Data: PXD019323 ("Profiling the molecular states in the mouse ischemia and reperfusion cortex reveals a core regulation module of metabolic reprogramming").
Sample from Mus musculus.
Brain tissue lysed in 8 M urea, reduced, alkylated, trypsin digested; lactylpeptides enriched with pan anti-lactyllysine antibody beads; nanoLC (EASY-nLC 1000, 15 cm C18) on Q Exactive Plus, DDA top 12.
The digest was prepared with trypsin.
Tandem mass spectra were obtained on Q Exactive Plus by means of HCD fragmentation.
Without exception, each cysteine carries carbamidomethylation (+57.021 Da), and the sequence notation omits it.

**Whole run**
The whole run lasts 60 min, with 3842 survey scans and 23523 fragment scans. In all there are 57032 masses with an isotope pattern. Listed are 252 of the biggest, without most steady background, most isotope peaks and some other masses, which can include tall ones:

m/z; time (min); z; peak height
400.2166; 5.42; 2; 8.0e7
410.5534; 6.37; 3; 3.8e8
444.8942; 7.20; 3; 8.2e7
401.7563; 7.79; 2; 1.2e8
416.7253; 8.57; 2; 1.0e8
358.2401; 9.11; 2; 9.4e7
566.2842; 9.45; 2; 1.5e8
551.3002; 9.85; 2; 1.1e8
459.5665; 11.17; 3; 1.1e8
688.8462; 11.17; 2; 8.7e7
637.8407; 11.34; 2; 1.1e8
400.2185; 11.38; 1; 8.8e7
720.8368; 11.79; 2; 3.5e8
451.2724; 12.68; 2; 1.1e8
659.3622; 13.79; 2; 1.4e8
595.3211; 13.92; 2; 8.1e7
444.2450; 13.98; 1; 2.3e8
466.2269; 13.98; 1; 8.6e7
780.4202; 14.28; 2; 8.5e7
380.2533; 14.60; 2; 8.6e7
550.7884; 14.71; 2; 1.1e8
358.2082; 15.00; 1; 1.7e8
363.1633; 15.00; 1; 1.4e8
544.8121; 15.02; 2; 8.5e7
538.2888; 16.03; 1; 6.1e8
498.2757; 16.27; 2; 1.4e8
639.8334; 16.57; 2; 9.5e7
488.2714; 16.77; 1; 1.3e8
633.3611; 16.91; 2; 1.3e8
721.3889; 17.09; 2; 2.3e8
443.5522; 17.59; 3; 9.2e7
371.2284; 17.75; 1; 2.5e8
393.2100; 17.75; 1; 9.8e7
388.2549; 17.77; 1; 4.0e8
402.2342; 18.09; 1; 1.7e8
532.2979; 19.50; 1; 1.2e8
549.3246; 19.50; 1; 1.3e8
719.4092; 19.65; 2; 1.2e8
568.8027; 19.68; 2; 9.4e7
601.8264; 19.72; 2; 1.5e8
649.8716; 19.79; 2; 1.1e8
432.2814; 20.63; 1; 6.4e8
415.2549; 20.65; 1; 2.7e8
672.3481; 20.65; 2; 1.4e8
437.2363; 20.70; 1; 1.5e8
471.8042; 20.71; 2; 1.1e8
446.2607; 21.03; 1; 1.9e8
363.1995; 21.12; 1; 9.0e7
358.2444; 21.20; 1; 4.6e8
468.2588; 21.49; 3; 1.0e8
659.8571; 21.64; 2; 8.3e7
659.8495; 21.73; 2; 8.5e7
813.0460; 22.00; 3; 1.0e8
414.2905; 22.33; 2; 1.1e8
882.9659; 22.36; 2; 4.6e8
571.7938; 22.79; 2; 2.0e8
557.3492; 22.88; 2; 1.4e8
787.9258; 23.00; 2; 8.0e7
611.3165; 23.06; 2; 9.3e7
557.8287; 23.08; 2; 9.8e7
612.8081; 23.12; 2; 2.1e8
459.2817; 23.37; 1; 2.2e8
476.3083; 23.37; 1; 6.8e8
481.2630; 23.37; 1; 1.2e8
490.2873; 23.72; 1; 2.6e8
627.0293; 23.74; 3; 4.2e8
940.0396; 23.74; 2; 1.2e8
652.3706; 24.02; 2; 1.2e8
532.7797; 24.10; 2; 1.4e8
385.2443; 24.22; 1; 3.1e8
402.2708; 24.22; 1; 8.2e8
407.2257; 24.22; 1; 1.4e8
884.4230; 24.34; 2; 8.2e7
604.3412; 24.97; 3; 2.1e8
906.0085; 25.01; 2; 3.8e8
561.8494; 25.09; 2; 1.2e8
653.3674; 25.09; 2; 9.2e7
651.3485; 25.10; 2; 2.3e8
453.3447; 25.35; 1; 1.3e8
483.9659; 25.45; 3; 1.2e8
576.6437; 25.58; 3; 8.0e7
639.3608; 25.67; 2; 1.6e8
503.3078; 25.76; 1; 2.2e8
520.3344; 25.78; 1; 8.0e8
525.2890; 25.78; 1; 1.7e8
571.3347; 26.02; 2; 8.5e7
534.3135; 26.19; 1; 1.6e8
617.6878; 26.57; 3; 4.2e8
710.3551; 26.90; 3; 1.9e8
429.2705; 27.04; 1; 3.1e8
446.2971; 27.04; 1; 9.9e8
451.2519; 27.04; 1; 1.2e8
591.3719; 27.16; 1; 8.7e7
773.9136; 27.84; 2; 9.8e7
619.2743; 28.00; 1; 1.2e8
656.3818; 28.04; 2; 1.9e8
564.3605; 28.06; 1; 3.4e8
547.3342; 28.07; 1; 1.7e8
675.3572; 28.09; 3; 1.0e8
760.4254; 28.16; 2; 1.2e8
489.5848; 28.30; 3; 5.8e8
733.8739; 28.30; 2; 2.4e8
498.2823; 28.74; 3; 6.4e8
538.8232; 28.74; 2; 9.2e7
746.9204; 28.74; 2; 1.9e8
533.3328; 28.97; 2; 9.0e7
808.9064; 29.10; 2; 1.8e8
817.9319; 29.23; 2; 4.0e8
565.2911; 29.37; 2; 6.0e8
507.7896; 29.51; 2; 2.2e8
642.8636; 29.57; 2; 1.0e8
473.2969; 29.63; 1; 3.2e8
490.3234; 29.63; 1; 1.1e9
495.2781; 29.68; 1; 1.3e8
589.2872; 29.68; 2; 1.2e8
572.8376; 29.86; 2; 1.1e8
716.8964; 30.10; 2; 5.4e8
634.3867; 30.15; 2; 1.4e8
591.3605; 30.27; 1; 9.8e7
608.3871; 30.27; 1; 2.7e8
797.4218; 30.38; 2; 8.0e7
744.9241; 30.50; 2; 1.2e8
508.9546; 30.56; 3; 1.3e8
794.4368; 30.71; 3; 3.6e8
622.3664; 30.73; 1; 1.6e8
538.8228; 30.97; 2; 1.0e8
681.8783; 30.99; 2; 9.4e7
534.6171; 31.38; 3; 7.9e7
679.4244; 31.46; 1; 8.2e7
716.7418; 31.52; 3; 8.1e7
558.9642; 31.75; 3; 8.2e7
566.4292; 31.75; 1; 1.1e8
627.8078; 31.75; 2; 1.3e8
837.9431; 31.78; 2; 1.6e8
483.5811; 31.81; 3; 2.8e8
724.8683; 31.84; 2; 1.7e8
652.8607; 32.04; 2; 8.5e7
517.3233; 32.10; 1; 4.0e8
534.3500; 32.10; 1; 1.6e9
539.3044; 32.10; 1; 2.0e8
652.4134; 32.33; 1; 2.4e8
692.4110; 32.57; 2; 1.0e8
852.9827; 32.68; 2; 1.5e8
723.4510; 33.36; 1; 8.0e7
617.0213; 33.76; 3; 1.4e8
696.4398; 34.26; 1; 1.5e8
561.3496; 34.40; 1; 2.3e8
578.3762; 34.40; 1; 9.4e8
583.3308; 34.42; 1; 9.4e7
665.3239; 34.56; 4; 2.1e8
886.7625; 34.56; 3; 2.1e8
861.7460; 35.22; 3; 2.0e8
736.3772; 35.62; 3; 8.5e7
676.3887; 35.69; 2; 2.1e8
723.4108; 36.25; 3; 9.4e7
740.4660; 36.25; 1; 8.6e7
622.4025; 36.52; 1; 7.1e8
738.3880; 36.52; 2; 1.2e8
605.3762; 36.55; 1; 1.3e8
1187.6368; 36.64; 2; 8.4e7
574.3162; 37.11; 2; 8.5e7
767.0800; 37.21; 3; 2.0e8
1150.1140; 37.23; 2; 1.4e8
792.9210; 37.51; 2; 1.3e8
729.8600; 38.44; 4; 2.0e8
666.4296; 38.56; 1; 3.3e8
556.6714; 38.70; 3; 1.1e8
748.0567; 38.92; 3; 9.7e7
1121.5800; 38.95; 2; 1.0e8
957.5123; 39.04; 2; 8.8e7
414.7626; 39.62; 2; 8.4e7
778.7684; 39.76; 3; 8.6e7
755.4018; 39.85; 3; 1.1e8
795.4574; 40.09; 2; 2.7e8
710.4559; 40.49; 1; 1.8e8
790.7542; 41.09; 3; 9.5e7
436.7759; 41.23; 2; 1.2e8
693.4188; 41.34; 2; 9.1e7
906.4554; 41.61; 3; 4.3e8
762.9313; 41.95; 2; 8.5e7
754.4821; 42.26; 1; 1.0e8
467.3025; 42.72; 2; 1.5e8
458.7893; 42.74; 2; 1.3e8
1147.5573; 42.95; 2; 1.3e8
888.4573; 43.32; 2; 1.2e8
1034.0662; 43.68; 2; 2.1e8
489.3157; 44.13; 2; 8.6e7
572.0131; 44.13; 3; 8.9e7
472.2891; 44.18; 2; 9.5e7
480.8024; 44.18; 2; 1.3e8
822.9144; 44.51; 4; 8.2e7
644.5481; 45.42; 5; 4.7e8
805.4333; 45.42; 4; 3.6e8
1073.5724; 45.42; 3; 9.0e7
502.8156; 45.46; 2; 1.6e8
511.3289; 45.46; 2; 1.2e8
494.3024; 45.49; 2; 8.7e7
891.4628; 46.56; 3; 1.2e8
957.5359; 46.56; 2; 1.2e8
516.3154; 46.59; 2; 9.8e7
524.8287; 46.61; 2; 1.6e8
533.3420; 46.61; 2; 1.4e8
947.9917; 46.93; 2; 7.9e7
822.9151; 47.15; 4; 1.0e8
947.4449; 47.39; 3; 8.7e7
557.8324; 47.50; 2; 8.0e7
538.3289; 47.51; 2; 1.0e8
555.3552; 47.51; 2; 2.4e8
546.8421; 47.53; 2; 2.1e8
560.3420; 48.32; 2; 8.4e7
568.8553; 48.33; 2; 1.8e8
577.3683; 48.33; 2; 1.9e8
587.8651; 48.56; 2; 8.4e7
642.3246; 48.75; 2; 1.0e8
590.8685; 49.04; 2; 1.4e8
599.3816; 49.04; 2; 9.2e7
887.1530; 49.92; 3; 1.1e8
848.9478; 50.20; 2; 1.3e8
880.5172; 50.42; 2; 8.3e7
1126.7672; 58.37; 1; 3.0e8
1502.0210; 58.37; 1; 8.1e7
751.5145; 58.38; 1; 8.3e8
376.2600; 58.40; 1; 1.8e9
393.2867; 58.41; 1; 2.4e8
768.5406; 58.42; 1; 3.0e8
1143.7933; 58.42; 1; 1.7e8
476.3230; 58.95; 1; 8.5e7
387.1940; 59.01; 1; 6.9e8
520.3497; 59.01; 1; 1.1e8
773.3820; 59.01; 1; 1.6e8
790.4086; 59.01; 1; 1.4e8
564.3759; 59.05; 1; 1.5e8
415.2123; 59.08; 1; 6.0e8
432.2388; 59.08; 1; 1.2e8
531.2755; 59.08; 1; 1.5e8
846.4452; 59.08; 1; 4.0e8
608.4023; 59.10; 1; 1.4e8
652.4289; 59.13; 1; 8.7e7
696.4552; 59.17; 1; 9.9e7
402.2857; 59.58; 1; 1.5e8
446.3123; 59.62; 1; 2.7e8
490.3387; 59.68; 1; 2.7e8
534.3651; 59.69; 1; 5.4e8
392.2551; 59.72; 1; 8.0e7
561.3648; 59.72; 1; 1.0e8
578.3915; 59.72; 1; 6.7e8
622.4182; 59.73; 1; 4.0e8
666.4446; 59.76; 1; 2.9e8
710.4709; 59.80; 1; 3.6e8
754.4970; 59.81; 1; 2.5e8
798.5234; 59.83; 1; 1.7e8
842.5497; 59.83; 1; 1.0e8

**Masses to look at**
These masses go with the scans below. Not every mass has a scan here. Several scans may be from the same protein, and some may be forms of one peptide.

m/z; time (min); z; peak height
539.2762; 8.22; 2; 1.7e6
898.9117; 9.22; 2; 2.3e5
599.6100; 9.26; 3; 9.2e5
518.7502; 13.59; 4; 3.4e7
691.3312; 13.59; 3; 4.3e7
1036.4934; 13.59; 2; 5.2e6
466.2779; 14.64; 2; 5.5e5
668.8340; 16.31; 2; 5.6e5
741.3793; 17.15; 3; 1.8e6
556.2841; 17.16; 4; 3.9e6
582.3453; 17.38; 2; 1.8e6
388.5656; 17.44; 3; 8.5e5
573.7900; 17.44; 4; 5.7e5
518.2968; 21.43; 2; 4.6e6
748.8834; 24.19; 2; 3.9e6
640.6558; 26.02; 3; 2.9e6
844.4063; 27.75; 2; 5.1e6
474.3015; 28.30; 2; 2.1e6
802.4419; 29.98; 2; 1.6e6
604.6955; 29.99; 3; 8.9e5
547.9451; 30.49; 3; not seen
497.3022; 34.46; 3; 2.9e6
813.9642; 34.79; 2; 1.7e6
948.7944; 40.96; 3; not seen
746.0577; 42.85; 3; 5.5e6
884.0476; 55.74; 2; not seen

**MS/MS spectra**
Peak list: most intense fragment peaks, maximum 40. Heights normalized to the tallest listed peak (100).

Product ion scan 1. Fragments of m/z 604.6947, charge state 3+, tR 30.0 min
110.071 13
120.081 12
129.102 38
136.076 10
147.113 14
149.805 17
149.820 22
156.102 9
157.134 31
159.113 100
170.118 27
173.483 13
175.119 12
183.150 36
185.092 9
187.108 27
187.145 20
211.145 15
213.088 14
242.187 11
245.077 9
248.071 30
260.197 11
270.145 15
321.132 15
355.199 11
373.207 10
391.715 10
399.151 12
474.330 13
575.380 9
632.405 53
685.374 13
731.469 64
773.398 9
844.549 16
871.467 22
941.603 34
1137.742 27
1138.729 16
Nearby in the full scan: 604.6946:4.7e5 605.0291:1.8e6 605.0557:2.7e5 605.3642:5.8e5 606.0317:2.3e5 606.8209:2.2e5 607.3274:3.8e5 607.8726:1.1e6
Best candidate: SVSCLKPVPIVGTK(hib)LK 90%
What each peak is: y1 +K at 147.113; y2 +L at 260.197; y3 +K(hib) at 474.330; y4 +T at 575.380; y5 +G at 632.405; y6 +V at 731.469; y7 +I at 844.549; y8 +P at 941.603; y10 +PV at 1137.742; b2 +SV at 187.108; b8 at 871.467; y1-H2O at 129.102; y2-H2O at 242.187; a2 at 159.113; internal-PI-CO at 183.150; internal-PI at 211.145; internal-SC at 248.071; internal-GTK(hib)-H2O at 355.199; internal-GTK(hib) at 373.207

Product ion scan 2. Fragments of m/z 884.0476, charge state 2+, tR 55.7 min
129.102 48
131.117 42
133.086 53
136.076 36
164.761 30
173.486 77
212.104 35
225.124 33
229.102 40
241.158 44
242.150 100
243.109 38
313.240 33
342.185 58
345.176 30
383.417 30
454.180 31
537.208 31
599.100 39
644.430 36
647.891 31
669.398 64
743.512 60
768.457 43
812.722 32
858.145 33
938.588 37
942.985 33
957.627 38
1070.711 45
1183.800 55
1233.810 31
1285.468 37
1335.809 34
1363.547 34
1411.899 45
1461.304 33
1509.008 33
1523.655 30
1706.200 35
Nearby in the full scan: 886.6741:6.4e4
Best candidate: IQNPMILK(hib)VVATLLK 90%
What each peak is: y6 at 644.430; y7 +V at 743.512; y8 +K(hib) at 957.627; y9 +L at 1070.711; y10 +I at 1183.800; y12 +PM at 1411.899; b2 +IQ at 242.150; y1-H2O at 129.102; b2-NH3 at 225.124; internal-PMI at 342.185; internal-PMILK(hib) at 669.398

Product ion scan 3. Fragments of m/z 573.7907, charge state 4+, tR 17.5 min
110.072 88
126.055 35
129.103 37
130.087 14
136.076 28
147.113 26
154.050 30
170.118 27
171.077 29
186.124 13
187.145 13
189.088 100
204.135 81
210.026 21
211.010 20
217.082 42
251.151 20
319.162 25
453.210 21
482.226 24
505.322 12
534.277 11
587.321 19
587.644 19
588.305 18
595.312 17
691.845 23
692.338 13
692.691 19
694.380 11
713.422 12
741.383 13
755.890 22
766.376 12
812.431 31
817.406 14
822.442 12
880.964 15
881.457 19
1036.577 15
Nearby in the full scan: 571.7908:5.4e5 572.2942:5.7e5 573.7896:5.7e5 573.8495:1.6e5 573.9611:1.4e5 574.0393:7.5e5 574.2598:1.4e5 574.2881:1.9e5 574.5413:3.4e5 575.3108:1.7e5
Best candidate: SESDIHLAEHHK(hib)QVLYDGK 90%
What each peak is: y1 +K at 147.113; y2 +G at 204.135; y3 +D at 319.162; y4 +Y at 482.226; y5 +L at 595.312; y6 +V at 694.380; y7 +Q at 822.442; y8 +K(hib) at 1036.577; y9²⁺ +H at 587.321; y12²⁺ +AEH at 755.890; y13²⁺ +L at 812.431; y14²⁺ +H at 880.964; y14³⁺ at 587.644; y17³⁺ +SDI at 692.691; b2 +SE at 217.082; y1-H2O at 129.103; y1-NH3 at 130.087; y2-H2O at 186.124; a2 at 189.088; internal-IH at 251.151; internal-SDIH at 453.210; H immonium at 110.072; Y immonium at 136.076

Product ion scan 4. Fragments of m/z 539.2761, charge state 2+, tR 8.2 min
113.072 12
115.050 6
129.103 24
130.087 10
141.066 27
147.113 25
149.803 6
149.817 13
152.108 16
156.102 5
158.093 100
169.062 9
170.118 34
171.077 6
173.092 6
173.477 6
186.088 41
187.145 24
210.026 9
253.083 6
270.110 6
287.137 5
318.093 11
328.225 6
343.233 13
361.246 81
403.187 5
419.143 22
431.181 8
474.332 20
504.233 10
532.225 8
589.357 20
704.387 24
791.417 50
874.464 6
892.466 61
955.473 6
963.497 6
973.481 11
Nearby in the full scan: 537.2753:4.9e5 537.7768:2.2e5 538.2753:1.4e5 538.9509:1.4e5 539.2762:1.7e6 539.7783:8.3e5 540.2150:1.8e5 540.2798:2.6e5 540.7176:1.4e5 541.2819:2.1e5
Best candidate: NATSDDIK(hib)K 90%
What each peak is: y1 +K at 147.113; y2 +K(hib) at 361.246; y3 +I at 474.332; y4 +D at 589.357; y5 +D at 704.387; y6 +S at 791.417; y7 +T at 892.466; y8 +A at 963.497; b2 +NA at 186.088; b3 +T at 287.137; y1-H2O at 129.103; y1-NH3 at 130.087; y2-H2O at 343.233; b2-NH3 at 169.062; b3-NH3 at 270.110; a2 at 158.093; internal-AT at 173.092; internal-SDD at 318.093; internal-IK(hib) at 328.225; internal-TSDD at 419.143; internal-SDDI at 431.181

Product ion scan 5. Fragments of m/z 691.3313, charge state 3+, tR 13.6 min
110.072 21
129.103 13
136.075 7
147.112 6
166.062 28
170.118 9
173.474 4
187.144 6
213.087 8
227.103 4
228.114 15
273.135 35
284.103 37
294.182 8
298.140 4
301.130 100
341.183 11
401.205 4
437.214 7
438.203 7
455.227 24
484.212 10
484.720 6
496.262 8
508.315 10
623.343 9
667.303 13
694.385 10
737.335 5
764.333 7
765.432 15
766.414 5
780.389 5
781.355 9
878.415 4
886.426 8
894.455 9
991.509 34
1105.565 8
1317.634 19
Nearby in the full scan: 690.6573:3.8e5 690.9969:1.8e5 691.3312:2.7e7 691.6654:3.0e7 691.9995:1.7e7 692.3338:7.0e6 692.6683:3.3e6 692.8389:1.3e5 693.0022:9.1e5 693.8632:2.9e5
Best candidate: YHPDKNPDNPEAADK(hib)FK 90%
What each peak is: y1 +K at 147.112; y2 +F at 294.182; y3 +K(hib) at 508.315; y4 +D at 623.343; y5 +A at 694.385; y7 +EA at 894.455; y8 +P at 991.509; y8²⁺ at 496.262; y9 +N at 1105.565; y11 +PD at 1317.634; y13²⁺ +KN at 780.389; y15²⁺ +PD at 886.426; b2 +YH at 301.130; b8²⁺ at 484.212; y1-H2O at 129.103; b6-H2O at 737.335; a2 at 273.135; internal-PD at 213.087; internal-PE at 227.103; internal-PEA at 298.140; internal-PDK at 341.183; internal-ADK(hib) at 401.205; internal-PDKN at 455.227; internal-PDKNPD at 667.303; H immonium at 110.072; Y immonium at 136.075

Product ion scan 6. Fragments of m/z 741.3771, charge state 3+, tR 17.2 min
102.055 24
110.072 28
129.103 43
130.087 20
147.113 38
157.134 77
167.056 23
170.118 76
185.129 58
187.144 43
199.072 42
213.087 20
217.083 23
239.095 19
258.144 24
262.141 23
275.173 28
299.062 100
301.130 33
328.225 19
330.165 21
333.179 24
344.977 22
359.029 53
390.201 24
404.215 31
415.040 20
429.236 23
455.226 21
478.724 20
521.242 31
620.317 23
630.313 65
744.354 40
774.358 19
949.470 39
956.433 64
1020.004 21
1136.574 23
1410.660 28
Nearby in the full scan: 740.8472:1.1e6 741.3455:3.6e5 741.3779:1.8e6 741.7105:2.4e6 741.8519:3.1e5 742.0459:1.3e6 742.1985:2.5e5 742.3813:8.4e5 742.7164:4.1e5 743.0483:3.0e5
Best candidate: LALK(hib)YHPDKNPDNPEAADK 85%
What each peak is: y1 +K at 147.113; y2 +D at 262.141; y3 +A at 333.179; y4 +A at 404.215; y6 +PE at 630.313; y7 +N at 744.354; y9 +PD at 956.433; y9²⁺ at 478.724; y13 at 1410.660; y14²⁺ +H at 774.358; b2 +LA at 185.129; y1-H2O at 129.103; y1-NH3 at 130.087; a2 at 157.134; internal-PDKN at 455.226; E immonium at 102.055; H immonium at 110.072

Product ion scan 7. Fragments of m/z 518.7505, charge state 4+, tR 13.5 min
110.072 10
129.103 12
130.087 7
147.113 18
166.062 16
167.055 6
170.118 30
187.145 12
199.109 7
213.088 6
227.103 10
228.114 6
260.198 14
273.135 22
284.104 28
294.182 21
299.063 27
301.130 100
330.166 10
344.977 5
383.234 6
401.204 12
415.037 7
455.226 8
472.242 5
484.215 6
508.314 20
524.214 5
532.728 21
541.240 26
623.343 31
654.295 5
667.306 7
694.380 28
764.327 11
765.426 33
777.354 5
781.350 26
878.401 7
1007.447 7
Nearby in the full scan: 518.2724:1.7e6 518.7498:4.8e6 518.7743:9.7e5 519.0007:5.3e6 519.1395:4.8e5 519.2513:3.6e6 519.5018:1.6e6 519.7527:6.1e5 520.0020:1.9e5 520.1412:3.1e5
The same neutral mass as scan 5, at another charge and at about the same time. Recurring here: scan 5's b2, b8²⁺, y1, y2, y3, y4 and y5.
Best candidate: YHPDKNPDNPEAADK(hib)FK 90%
What each peak is: y1 +K at 147.113; y2 +F at 294.182; y3 +K(hib) at 508.314; y4 +D at 623.343; y5 +A at 694.380; b2 +YH at 301.130; b8²⁺ at 484.215; b9²⁺ +N at 541.240; b11²⁺ +PE at 654.295; y1-H2O at 129.103; y1-NH3 at 130.087; b9-NH3²⁺ at 532.728; a2 at 273.135; internal-PE-CO at 199.109; internal-PD at 213.088; internal-PE at 227.103; internal-DK(hib) at 330.166; internal-ADK(hib) at 401.204; internal-PDKN at 455.226; internal-AADK(hib) at 472.242; internal-PDKNPD at 667.306; H immonium at 110.072

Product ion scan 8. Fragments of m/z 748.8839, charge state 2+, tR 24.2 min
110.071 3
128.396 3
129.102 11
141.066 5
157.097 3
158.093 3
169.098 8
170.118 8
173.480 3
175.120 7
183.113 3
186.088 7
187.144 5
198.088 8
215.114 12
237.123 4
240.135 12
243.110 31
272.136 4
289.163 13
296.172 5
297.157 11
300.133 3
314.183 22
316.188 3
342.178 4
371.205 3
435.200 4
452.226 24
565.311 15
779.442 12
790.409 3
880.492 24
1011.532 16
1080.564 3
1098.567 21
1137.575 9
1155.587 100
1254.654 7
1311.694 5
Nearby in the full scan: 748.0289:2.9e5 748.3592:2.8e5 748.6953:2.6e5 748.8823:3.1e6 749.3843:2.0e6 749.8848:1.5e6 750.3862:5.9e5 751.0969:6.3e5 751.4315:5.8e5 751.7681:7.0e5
Best candidate: GGAGVGSMTK(hib)IYGGR 90%
What each peak is: y1 +R at 175.120; y3 +GG at 289.163; y4 +Y at 452.226; y5 +I at 565.311; y6 +K(hib) at 779.442; y7 +T at 880.492; y8 +M at 1011.532; y9 +S at 1098.567; y10 +G at 1155.587; y11 +V at 1254.654; b3 +GGA at 186.088; b4 +G at 243.110; b5 +V at 342.178; y2-NH3 at 215.114; y3-NH3 at 272.136; y4-NH3 at 435.200; y9-H2O at 1080.564; y10-H2O at 1137.575; a3 at 158.093; a5 at 314.183; internal-GV-CO at 129.102; internal-GV at 157.097; internal-TK(hib) at 316.188

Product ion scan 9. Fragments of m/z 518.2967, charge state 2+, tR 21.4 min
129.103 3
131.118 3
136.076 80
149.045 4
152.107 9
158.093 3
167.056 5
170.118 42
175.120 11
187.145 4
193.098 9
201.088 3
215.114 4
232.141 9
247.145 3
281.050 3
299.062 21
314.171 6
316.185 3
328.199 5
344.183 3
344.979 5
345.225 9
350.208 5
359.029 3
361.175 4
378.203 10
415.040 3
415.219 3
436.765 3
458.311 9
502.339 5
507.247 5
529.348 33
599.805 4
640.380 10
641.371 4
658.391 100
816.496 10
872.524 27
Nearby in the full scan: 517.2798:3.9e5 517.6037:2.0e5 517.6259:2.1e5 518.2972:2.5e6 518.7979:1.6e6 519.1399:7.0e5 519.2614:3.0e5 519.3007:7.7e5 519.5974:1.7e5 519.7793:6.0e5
Best candidate: YK(hib)EALLGR 90%
What each peak is: y1 +R at 175.120; y2 +G at 232.141; y3 +L at 345.225; y4 +L at 458.311; y5 +A at 529.348; y6 +E at 658.391; y7 +K(hib) at 872.524; y7²⁺ at 436.765; b2 +YK(hib) at 378.203; b3 +E at 507.247; y1-NH3 at 158.093; y2-NH3 at 215.114; y3-NH3 at 328.199; y6-H2O at 640.380; b2-NH3 at 361.175; a2 at 350.208; internal-EA at 201.088; internal-EAL at 314.171; internal-K(hib)E at 344.183; internal-K(hib)EA at 415.219; Y immonium at 136.076

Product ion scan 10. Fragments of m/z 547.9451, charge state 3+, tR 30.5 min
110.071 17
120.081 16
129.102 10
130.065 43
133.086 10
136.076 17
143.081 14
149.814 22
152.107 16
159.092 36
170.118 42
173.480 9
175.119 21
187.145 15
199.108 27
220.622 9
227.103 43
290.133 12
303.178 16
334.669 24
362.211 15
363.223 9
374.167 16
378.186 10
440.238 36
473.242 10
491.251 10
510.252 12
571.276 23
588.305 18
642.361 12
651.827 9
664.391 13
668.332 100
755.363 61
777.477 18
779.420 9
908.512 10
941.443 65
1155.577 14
Best candidate: IPEFK(hib)WSPMHQR 90%
What each peak is: y1 +R at 175.119; y2 +Q at 303.178; y3 +H at 440.238; y3²⁺ at 220.622; y4 +M at 571.276; y5 +P at 668.332; y5²⁺ at 334.669; y6 +S at 755.363; y6²⁺ at 378.186; y7 +W at 941.443; y8 +K(hib) at 1155.577; y9²⁺ +F at 651.827; y11³⁺ +PE at 510.252; internal-PE-CO at 199.108; internal-PE at 227.103; internal-FK(hib) at 362.211; internal-EFK(hib)-H2O at 473.242; internal-EFK(hib) at 491.251; internal-PEFK(hib) at 588.305; H immonium at 110.071; F immonium at 120.081; W immonium at 159.092

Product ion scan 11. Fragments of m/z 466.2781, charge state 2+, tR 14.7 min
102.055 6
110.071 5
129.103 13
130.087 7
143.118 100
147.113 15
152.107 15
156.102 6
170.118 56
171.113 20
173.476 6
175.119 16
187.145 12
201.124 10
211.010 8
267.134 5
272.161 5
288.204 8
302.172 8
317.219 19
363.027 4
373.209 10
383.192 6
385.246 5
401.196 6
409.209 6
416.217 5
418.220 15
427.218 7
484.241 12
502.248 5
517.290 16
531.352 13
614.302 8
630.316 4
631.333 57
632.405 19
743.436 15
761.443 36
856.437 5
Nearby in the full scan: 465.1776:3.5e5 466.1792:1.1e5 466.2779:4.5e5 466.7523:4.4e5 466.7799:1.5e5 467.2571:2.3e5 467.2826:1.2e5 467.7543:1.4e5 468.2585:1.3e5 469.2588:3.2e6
Best candidate: GLETK(hib)GIK 90%
What each peak is: y1 +K at 147.113; y3 +GI at 317.219; y4 +K(hib) at 531.352; y5 +T at 632.405; y6 +E at 761.443; b2 +GL at 171.113; y1-H2O at 129.103; y1-NH3 at 130.087; y6-H2O at 743.436; b4-H2O at 383.192; a2 at 143.118; a3 at 272.161; internal-TK(hib)G at 373.209; internal-K(hib)GI at 385.246; E immonium at 102.055

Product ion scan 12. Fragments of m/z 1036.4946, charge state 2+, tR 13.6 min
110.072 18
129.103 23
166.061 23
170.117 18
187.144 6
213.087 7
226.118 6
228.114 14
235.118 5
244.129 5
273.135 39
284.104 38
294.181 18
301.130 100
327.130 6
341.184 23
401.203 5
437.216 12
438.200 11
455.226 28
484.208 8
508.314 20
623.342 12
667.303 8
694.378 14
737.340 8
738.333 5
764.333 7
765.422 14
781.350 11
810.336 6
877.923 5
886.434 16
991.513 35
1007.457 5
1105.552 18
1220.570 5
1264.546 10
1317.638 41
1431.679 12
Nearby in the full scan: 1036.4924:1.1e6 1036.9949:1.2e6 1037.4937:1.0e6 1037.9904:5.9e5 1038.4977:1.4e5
Same neutral mass as scan 7, at another charge and at about the same time. Shared peaks include scan 7's b2, y2, y3, y4 and y5.
Best candidate: YHPDKNPDNPEAADK(hib)FK 90%
What each peak is: y2 +FK at 294.181; y3 +K(hib) at 508.314; y4 +D at 623.342; y5 +A at 694.378; y6 +A at 765.422; y8 +PE at 991.513; y9 +N at 1105.552; y10 +D at 1220.570; y11 +P at 1317.638; y12 +N at 1431.679; y15²⁺ +PDK at 886.434; b2 +YH at 301.130; y1-H2O at 129.103; y15-NH3²⁺ at 877.923; b6-H2O at 737.340; a2 at 273.135; internal-PD at 213.087; internal-HP at 235.118; internal-DK at 244.129; internal-NPD at 327.130; internal-PDK at 341.184; internal-ADK(hib) at 401.203; internal-PDKN at 455.226; internal-PEAAD at 484.208; internal-PDKNPD at 667.303; H immonium at 110.072

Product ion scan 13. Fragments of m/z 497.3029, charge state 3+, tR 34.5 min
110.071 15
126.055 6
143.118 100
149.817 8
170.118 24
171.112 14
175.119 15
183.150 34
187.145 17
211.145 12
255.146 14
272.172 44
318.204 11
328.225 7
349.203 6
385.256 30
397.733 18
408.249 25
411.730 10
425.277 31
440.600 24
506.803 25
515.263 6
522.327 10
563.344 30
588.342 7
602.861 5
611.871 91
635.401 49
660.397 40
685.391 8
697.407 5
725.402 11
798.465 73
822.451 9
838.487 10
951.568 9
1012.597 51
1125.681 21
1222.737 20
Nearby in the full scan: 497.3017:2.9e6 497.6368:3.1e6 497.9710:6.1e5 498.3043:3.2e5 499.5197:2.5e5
Best candidate: GLPPLK(hib)YHLLPR 90%
What each peak is: y1 +R at 175.119; y2 +P at 272.172; y3 +L at 385.256; y5 +HL at 635.401; y5²⁺ at 318.204; y6 +Y at 798.465; y7 +K(hib) at 1012.597; y7²⁺ at 506.803; y8 +L at 1125.681; y8²⁺ at 563.344; y9 +P at 1222.737; y9²⁺ at 611.871; y9³⁺ at 408.249; y10²⁺ +P at 660.397; y10³⁺ at 440.600; b2 +GL at 171.112; y2-NH3 at 255.146; a2 at 143.118; internal-LP-CO at 183.150; internal-LP at 211.145; internal-LK(hib) at 328.225; internal-PLK(hib) at 425.277; internal-K(hib)YH at 515.263; internal-PPLK(hib) at 522.327; internal-PLK(hib)Y at 588.342; internal-PPLK(hib)Y at 685.391; internal-PLK(hib)YH at 725.402; internal-PPLK(hib)YH at 822.451; internal-PLK(hib)YHL at 838.487; H immonium at 110.071

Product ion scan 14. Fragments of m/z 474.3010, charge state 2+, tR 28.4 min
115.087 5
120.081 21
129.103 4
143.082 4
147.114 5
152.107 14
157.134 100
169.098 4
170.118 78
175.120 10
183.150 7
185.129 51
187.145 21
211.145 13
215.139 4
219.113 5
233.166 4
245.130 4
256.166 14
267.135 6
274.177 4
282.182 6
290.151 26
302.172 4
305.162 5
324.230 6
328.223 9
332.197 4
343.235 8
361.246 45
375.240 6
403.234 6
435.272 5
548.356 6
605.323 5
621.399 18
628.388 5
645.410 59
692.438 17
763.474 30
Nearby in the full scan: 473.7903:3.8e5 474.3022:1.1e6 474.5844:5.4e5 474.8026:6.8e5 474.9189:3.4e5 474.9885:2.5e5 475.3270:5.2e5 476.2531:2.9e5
Best candidate: ALAAFLK(hib)K 90%
What each peak is: y1 +K at 147.114; y2 +K(hib) at 361.246; y4 +FL at 621.399; y5 +A at 692.438; y6 +A at 763.474; b2 +AL at 185.129; b3 +A at 256.166; y1-H2O at 129.103; y2-H2O at 343.235; a2 at 157.134; internal-AA-CO at 115.087; internal-AA at 143.082; internal-AF at 219.113; internal-AAF at 290.151; internal-LK(hib) at 328.223; internal-AFL at 332.197; internal-LAAF at 403.234; F immonium at 120.081

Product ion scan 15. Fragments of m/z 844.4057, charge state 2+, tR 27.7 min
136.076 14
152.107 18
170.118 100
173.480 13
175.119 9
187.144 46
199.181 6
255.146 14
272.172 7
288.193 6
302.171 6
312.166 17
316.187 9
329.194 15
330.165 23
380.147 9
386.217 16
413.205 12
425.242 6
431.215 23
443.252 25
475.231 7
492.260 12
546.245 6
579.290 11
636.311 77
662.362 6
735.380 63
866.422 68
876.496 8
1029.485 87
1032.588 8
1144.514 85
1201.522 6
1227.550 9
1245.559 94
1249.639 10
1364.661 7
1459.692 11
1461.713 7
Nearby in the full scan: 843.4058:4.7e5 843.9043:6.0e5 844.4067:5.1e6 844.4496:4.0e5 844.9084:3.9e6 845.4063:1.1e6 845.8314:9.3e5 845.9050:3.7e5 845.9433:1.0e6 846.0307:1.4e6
Best candidate: IDK(hib)TDYMVGSYGPR 90%
What each peak is: y1 +R at 175.119; y2 +P at 272.172; y3 +G at 329.194; y4 +Y at 492.260; y5 +S at 579.290; y6 +G at 636.311; y7 +V at 735.380; y8 +M at 866.422; y9 +Y at 1029.485; y10 +D at 1144.514; y11 +T at 1245.559; y12 +K(hib) at 1459.692; b3 +IDK(hib) at 443.252; y2-NH3 at 255.146; y3-NH3 at 312.166; y4-NH3 at 475.231; y11-H2O at 1227.550; b3-H2O at 425.242; internal-K(hib)T-CO at 288.193; internal-DK(hib)-CO at 302.171; internal-K(hib)T at 316.187; internal-DK(hib) at 330.165; internal-TDY at 380.147; internal-DK(hib)T-H2O at 413.205; internal-DK(hib)T at 431.215; internal-DK(hib)TD at 546.245; Y immonium at 136.076

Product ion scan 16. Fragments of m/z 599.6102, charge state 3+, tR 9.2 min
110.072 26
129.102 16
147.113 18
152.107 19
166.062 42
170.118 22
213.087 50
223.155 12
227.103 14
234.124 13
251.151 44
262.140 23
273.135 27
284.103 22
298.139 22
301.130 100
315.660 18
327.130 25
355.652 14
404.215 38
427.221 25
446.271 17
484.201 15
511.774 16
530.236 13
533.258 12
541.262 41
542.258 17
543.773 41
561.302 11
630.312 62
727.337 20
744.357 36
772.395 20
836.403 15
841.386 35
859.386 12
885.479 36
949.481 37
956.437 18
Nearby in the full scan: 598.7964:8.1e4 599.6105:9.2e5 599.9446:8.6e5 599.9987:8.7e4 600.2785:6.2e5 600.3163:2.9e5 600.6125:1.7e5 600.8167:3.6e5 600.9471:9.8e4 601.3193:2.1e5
Against scan 6, the neutral mass is about 425.30 Da lighter. The peaks in common include that scan's y1, y2, y4, y6, y7 and y9.
Best candidate: YHPDK(hib)NPDNPEAADK 90%
What each peak is: y1 +K at 147.113; y2 +D at 262.140; y4 +AA at 404.215; y5 +E at 533.258; y6 +P at 630.312; y6²⁺ at 315.660; y7 +N at 744.357; y8 +D at 859.386; y9 +P at 956.437; b2 +YH at 301.130; b5 +PDK(hib) at 727.337; b6 +N at 841.386; y1-H2O at 129.102; a2 at 273.135; internal-PD at 213.087; internal-PE at 227.103; internal-PEA at 298.139; internal-NPD at 327.130; internal-PDK(hib) at 427.221; internal-PEAAD at 484.201; internal-PDK(hib)N at 541.262; H immonium at 110.072

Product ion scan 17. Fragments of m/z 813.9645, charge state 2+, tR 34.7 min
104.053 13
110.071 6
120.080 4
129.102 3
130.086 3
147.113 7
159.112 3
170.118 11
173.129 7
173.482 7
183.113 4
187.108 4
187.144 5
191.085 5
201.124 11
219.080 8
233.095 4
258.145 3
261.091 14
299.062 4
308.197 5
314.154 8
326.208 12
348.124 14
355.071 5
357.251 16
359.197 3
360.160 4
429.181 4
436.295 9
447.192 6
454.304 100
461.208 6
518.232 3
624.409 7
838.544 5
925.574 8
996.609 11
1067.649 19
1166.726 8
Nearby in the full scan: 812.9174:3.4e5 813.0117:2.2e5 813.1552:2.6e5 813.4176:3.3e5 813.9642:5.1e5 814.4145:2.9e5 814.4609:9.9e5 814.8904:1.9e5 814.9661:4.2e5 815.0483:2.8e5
Best candidate: ISMEVAASK(hib)GLPPLK 90%
What each peak is: y1 +K at 147.113; y3 +PL at 357.251; y4 +P at 454.304; y6 +GL at 624.409; y7 +K(hib) at 838.544; y8 +S at 925.574; y9 +A at 996.609; y10 +A at 1067.649; y11 +V at 1166.726; b2 +IS at 201.124; b4 +ME at 461.208; y1-H2O at 129.102; y1-NH3 at 130.086; y4-H2O at 436.295; b2-H2O at 183.113; b3-H2O at 314.154; a2 at 173.129; internal-SM-CO at 191.085; internal-SM at 219.080; internal-ME-CO at 233.095; internal-ME at 261.091; internal-LPP at 308.197; internal-SME at 348.124; internal-SK(hib)G at 359.197; internal-MEV at 360.160; internal-SMEV at 447.192; M immonium at 104.053

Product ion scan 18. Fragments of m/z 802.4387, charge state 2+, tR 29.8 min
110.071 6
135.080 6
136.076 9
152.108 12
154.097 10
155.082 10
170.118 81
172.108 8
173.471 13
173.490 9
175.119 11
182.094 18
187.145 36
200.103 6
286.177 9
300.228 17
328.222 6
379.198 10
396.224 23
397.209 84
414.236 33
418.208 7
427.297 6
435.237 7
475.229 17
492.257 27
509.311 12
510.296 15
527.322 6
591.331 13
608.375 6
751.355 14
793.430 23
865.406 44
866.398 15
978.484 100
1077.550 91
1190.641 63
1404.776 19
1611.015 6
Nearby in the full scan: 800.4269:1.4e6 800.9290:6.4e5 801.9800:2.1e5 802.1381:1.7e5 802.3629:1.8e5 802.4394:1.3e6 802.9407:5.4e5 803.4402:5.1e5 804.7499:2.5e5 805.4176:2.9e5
Best candidate: QAK(hib)LVLNCVGPYR 90%
What each peak is: y1 +R at 175.119; y3 +PY at 435.237; y4 +G at 492.257; y5 +V at 591.331; y6 +C at 751.355; y7 +N at 865.406; y8 +L at 978.484; y9 +V at 1077.550; y10 +L at 1190.641; y11 +K(hib) at 1404.776; b2 +QA at 200.103; b3 +K(hib) at 414.236; b4 +L at 527.322; y3-NH3 at 418.208; y4-NH3 at 475.229; b2-H2O at 182.094; b3-H2O at 396.224; b3-NH3 at 397.209; b4-H2O at 509.311; b4-NH3 at 510.296; b5-H2O at 608.375; a2 at 172.108; precursor-H2O²⁺ at 793.430; internal-GP at 155.082; internal-AK(hib) at 286.177; internal-K(hib)L-CO at 300.228; internal-K(hib)L at 328.222; Y immonium at 136.076

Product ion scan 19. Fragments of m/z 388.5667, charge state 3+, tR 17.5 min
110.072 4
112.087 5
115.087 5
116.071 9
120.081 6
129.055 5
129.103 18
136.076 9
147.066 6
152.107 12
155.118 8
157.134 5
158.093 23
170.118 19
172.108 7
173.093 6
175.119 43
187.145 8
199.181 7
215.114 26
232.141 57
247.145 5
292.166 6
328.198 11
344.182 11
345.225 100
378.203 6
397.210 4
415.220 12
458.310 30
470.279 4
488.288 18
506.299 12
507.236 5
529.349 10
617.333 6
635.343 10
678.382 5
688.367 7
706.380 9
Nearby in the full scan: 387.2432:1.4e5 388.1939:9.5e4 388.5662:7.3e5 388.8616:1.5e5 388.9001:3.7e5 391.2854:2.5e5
Against scan 9, the neutral mass is about 128.10 Da heavier. The peaks in common include that scan's y1, y2, y3, y4 and y5. Moved by the same mass: that scan's b2 to 506.299 (b3 here), b3 to 635.343 (b4 here).
Best candidate: KYK(hib)EALLGR 90%
What each peak is: y1 +R at 175.119; y2 +G at 232.141; y3 +L at 345.225; y4 +L at 458.310; y5 +A at 529.349; b2 +KY at 292.166; b3 +K(hib) at 506.299; b4 +E at 635.343; b5 +A at 706.380; y1-NH3 at 158.093; y2-NH3 at 215.114; y3-NH3 at 328.198; b3-H2O at 488.288; b4-H2O at 617.333; b5-H2O at 688.367; a5 at 678.382; internal-K(hib)E at 344.182; internal-YK(hib) at 378.203; internal-K(hib)EA-H2O at 397.210; internal-K(hib)EA at 415.220; R-NH3 immonium at 112.087; Y immonium at 136.076

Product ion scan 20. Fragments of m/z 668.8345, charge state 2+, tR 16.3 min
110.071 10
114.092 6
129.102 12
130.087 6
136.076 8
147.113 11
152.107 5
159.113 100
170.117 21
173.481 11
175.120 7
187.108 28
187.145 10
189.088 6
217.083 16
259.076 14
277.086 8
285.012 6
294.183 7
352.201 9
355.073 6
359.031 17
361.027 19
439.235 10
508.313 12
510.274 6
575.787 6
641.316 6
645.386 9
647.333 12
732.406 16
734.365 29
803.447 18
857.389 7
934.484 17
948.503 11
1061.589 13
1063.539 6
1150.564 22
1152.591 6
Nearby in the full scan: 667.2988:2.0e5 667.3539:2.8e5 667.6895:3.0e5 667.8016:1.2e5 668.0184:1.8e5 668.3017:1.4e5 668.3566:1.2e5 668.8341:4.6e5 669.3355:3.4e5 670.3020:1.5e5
Best candidate: SVSEMASHK(hib)FK 90%
What each peak is: y1 +K at 147.113; y2 +F at 294.183; y3 +K(hib) at 508.313; y5 +SH at 732.406; y6 +A at 803.447; y7 +M at 934.484; y8 +E at 1063.539; y9 +S at 1150.564; y9²⁺ at 575.787; b2 +SV at 187.108; y1-H2O at 129.102; y1-NH3 at 130.087; a2 at 159.113; internal-SE-CO at 189.088; internal-SE at 217.083; internal-HK(hib) at 352.201; internal-SHK(hib) at 439.235; H immonium at 110.071

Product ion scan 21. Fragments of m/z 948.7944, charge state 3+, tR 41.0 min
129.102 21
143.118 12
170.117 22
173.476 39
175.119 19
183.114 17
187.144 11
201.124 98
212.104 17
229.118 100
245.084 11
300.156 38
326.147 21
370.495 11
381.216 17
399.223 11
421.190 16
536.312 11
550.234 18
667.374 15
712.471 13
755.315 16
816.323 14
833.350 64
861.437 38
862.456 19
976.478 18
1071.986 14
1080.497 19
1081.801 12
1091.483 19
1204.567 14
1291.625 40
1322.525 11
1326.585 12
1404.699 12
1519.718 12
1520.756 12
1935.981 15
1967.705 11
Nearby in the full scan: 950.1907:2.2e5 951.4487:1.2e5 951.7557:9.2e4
Best candidate: EVLGSSLPNNWQDISLDDGHMK(hib)FR 40%
What each peak is: y1 +R at 175.119; y3 +K(hib)F at 536.312; y6 +GHM at 861.437; y7 +D at 976.478; y8 +D at 1091.483; y9 +L at 1204.567; y10 +S at 1291.625; y11 +I at 1404.699; y12 +D at 1519.718; b2 +EV at 229.118; b4 +LG at 399.223; b4-H2O at 381.216; b20-H2O²⁺ at 1080.497; a2 at 201.124; internal-PN at 212.104; internal-PNN at 326.147

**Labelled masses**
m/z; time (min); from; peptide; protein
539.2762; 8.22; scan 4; NATSDDIK(hib)K; Dnajc5
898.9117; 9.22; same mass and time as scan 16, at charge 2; YHPDK(hib)NPDNPEAADK; Dnajc5
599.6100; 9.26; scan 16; YHPDK(hib)NPDNPEAADK; Dnajc5
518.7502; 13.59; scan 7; YHPDKNPDNPEAADK(hib)FK; Dnajc5
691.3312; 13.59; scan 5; YHPDKNPDNPEAADK(hib)FK; Dnajc5
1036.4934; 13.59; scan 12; YHPDKNPDNPEAADK(hib)FK; Dnajc5
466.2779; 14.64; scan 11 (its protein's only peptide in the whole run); GLETK(hib)GIK; Sarnp (rests on one peptide)
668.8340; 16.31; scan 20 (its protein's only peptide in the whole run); SVSEMASHK(hib)FK; Pde4a (rests on one peptide)
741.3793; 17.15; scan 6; LALK(hib)YHPDKNPDNPEAADK; Dnajc5
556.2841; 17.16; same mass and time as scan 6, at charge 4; LALK(hib)YHPDKNPDNPEAADK; Dnajc5
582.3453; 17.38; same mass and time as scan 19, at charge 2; KYK(hib)EALLGR; Arhgdia
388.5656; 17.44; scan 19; KYK(hib)EALLGR; Arhgdia
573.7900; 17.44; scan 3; SESDIHLAEHHK(hib)QVLYDGK; Nbea
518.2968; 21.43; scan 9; YK(hib)EALLGR; Arhgdia
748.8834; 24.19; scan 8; GGAGVGSMTK(hib)IYGGR; Rps19
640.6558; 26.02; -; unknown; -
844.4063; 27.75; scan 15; IDK(hib)TDYMVGSYGPR; Arhgdia
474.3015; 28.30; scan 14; ALAAFLK(hib)K; Rps19
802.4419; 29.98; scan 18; QAK(hib)LVLNCVGPYR; Sccpdh
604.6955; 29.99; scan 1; SVSCLKPVPIVGTK(hib)LK; Sccpdh
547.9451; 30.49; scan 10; IPEFK(hib)WSPMHQR; Nbea
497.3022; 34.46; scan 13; GLPPLK(hib)YHLLPR; Agpat3
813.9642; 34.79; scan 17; ISMEVAASK(hib)GLPPLK; Agpat3
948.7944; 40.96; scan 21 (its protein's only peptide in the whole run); EVLGSSLPNNWQDISLDDGHMK(hib)FR (only a guess); Mrpl50, if the peptide is right (rests on one peptide)
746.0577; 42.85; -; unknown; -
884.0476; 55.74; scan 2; IQNPMILK(hib)VVATLLK; Nbea

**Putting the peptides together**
- Scans 1 and 18: 2 peptides of Saccharopine dehydrogenase-like oxidoreductase (Sccpdh, Q8R127). These scans cover residues 91-103 and 215-230 of its 429 residues.
- Scans 2, 3 and 10: 3 peptides of Neurobeachin (Nbea, Q9EPN1). These scans cover residues 410-428, 829-843 and 1321-1332 of its 2936 residues.
- Scans 4, 5, 6, 7, 12 and 16: 4 peptides of DnaJ homolog subfamily C member 5 (Dnajc5, P60904). These scans cover residues 25-33 and 38-58 of its 198 residues.
- Scans 8 and 14: 2 peptides of Small ribosomal subunit protein eS19 (Rps19, Q9CZX8). These scans cover residues 17-24 and 68-82 of its 145 residues.
- Scans 9, 15 and 19: 3 peptides of Rho GDP-dissociation inhibitor 1 (Arhgdia, Q99PT1). These scans cover residues 50-58 and 139-152 of its 204 residues.
- Scans 13 and 17: 2 peptides of 1-acyl-sn-glycerol-3-phosphate acyltransferase gamma (Agpat3, Q9D517). These scans cover residues 187-207 of its 376 residues.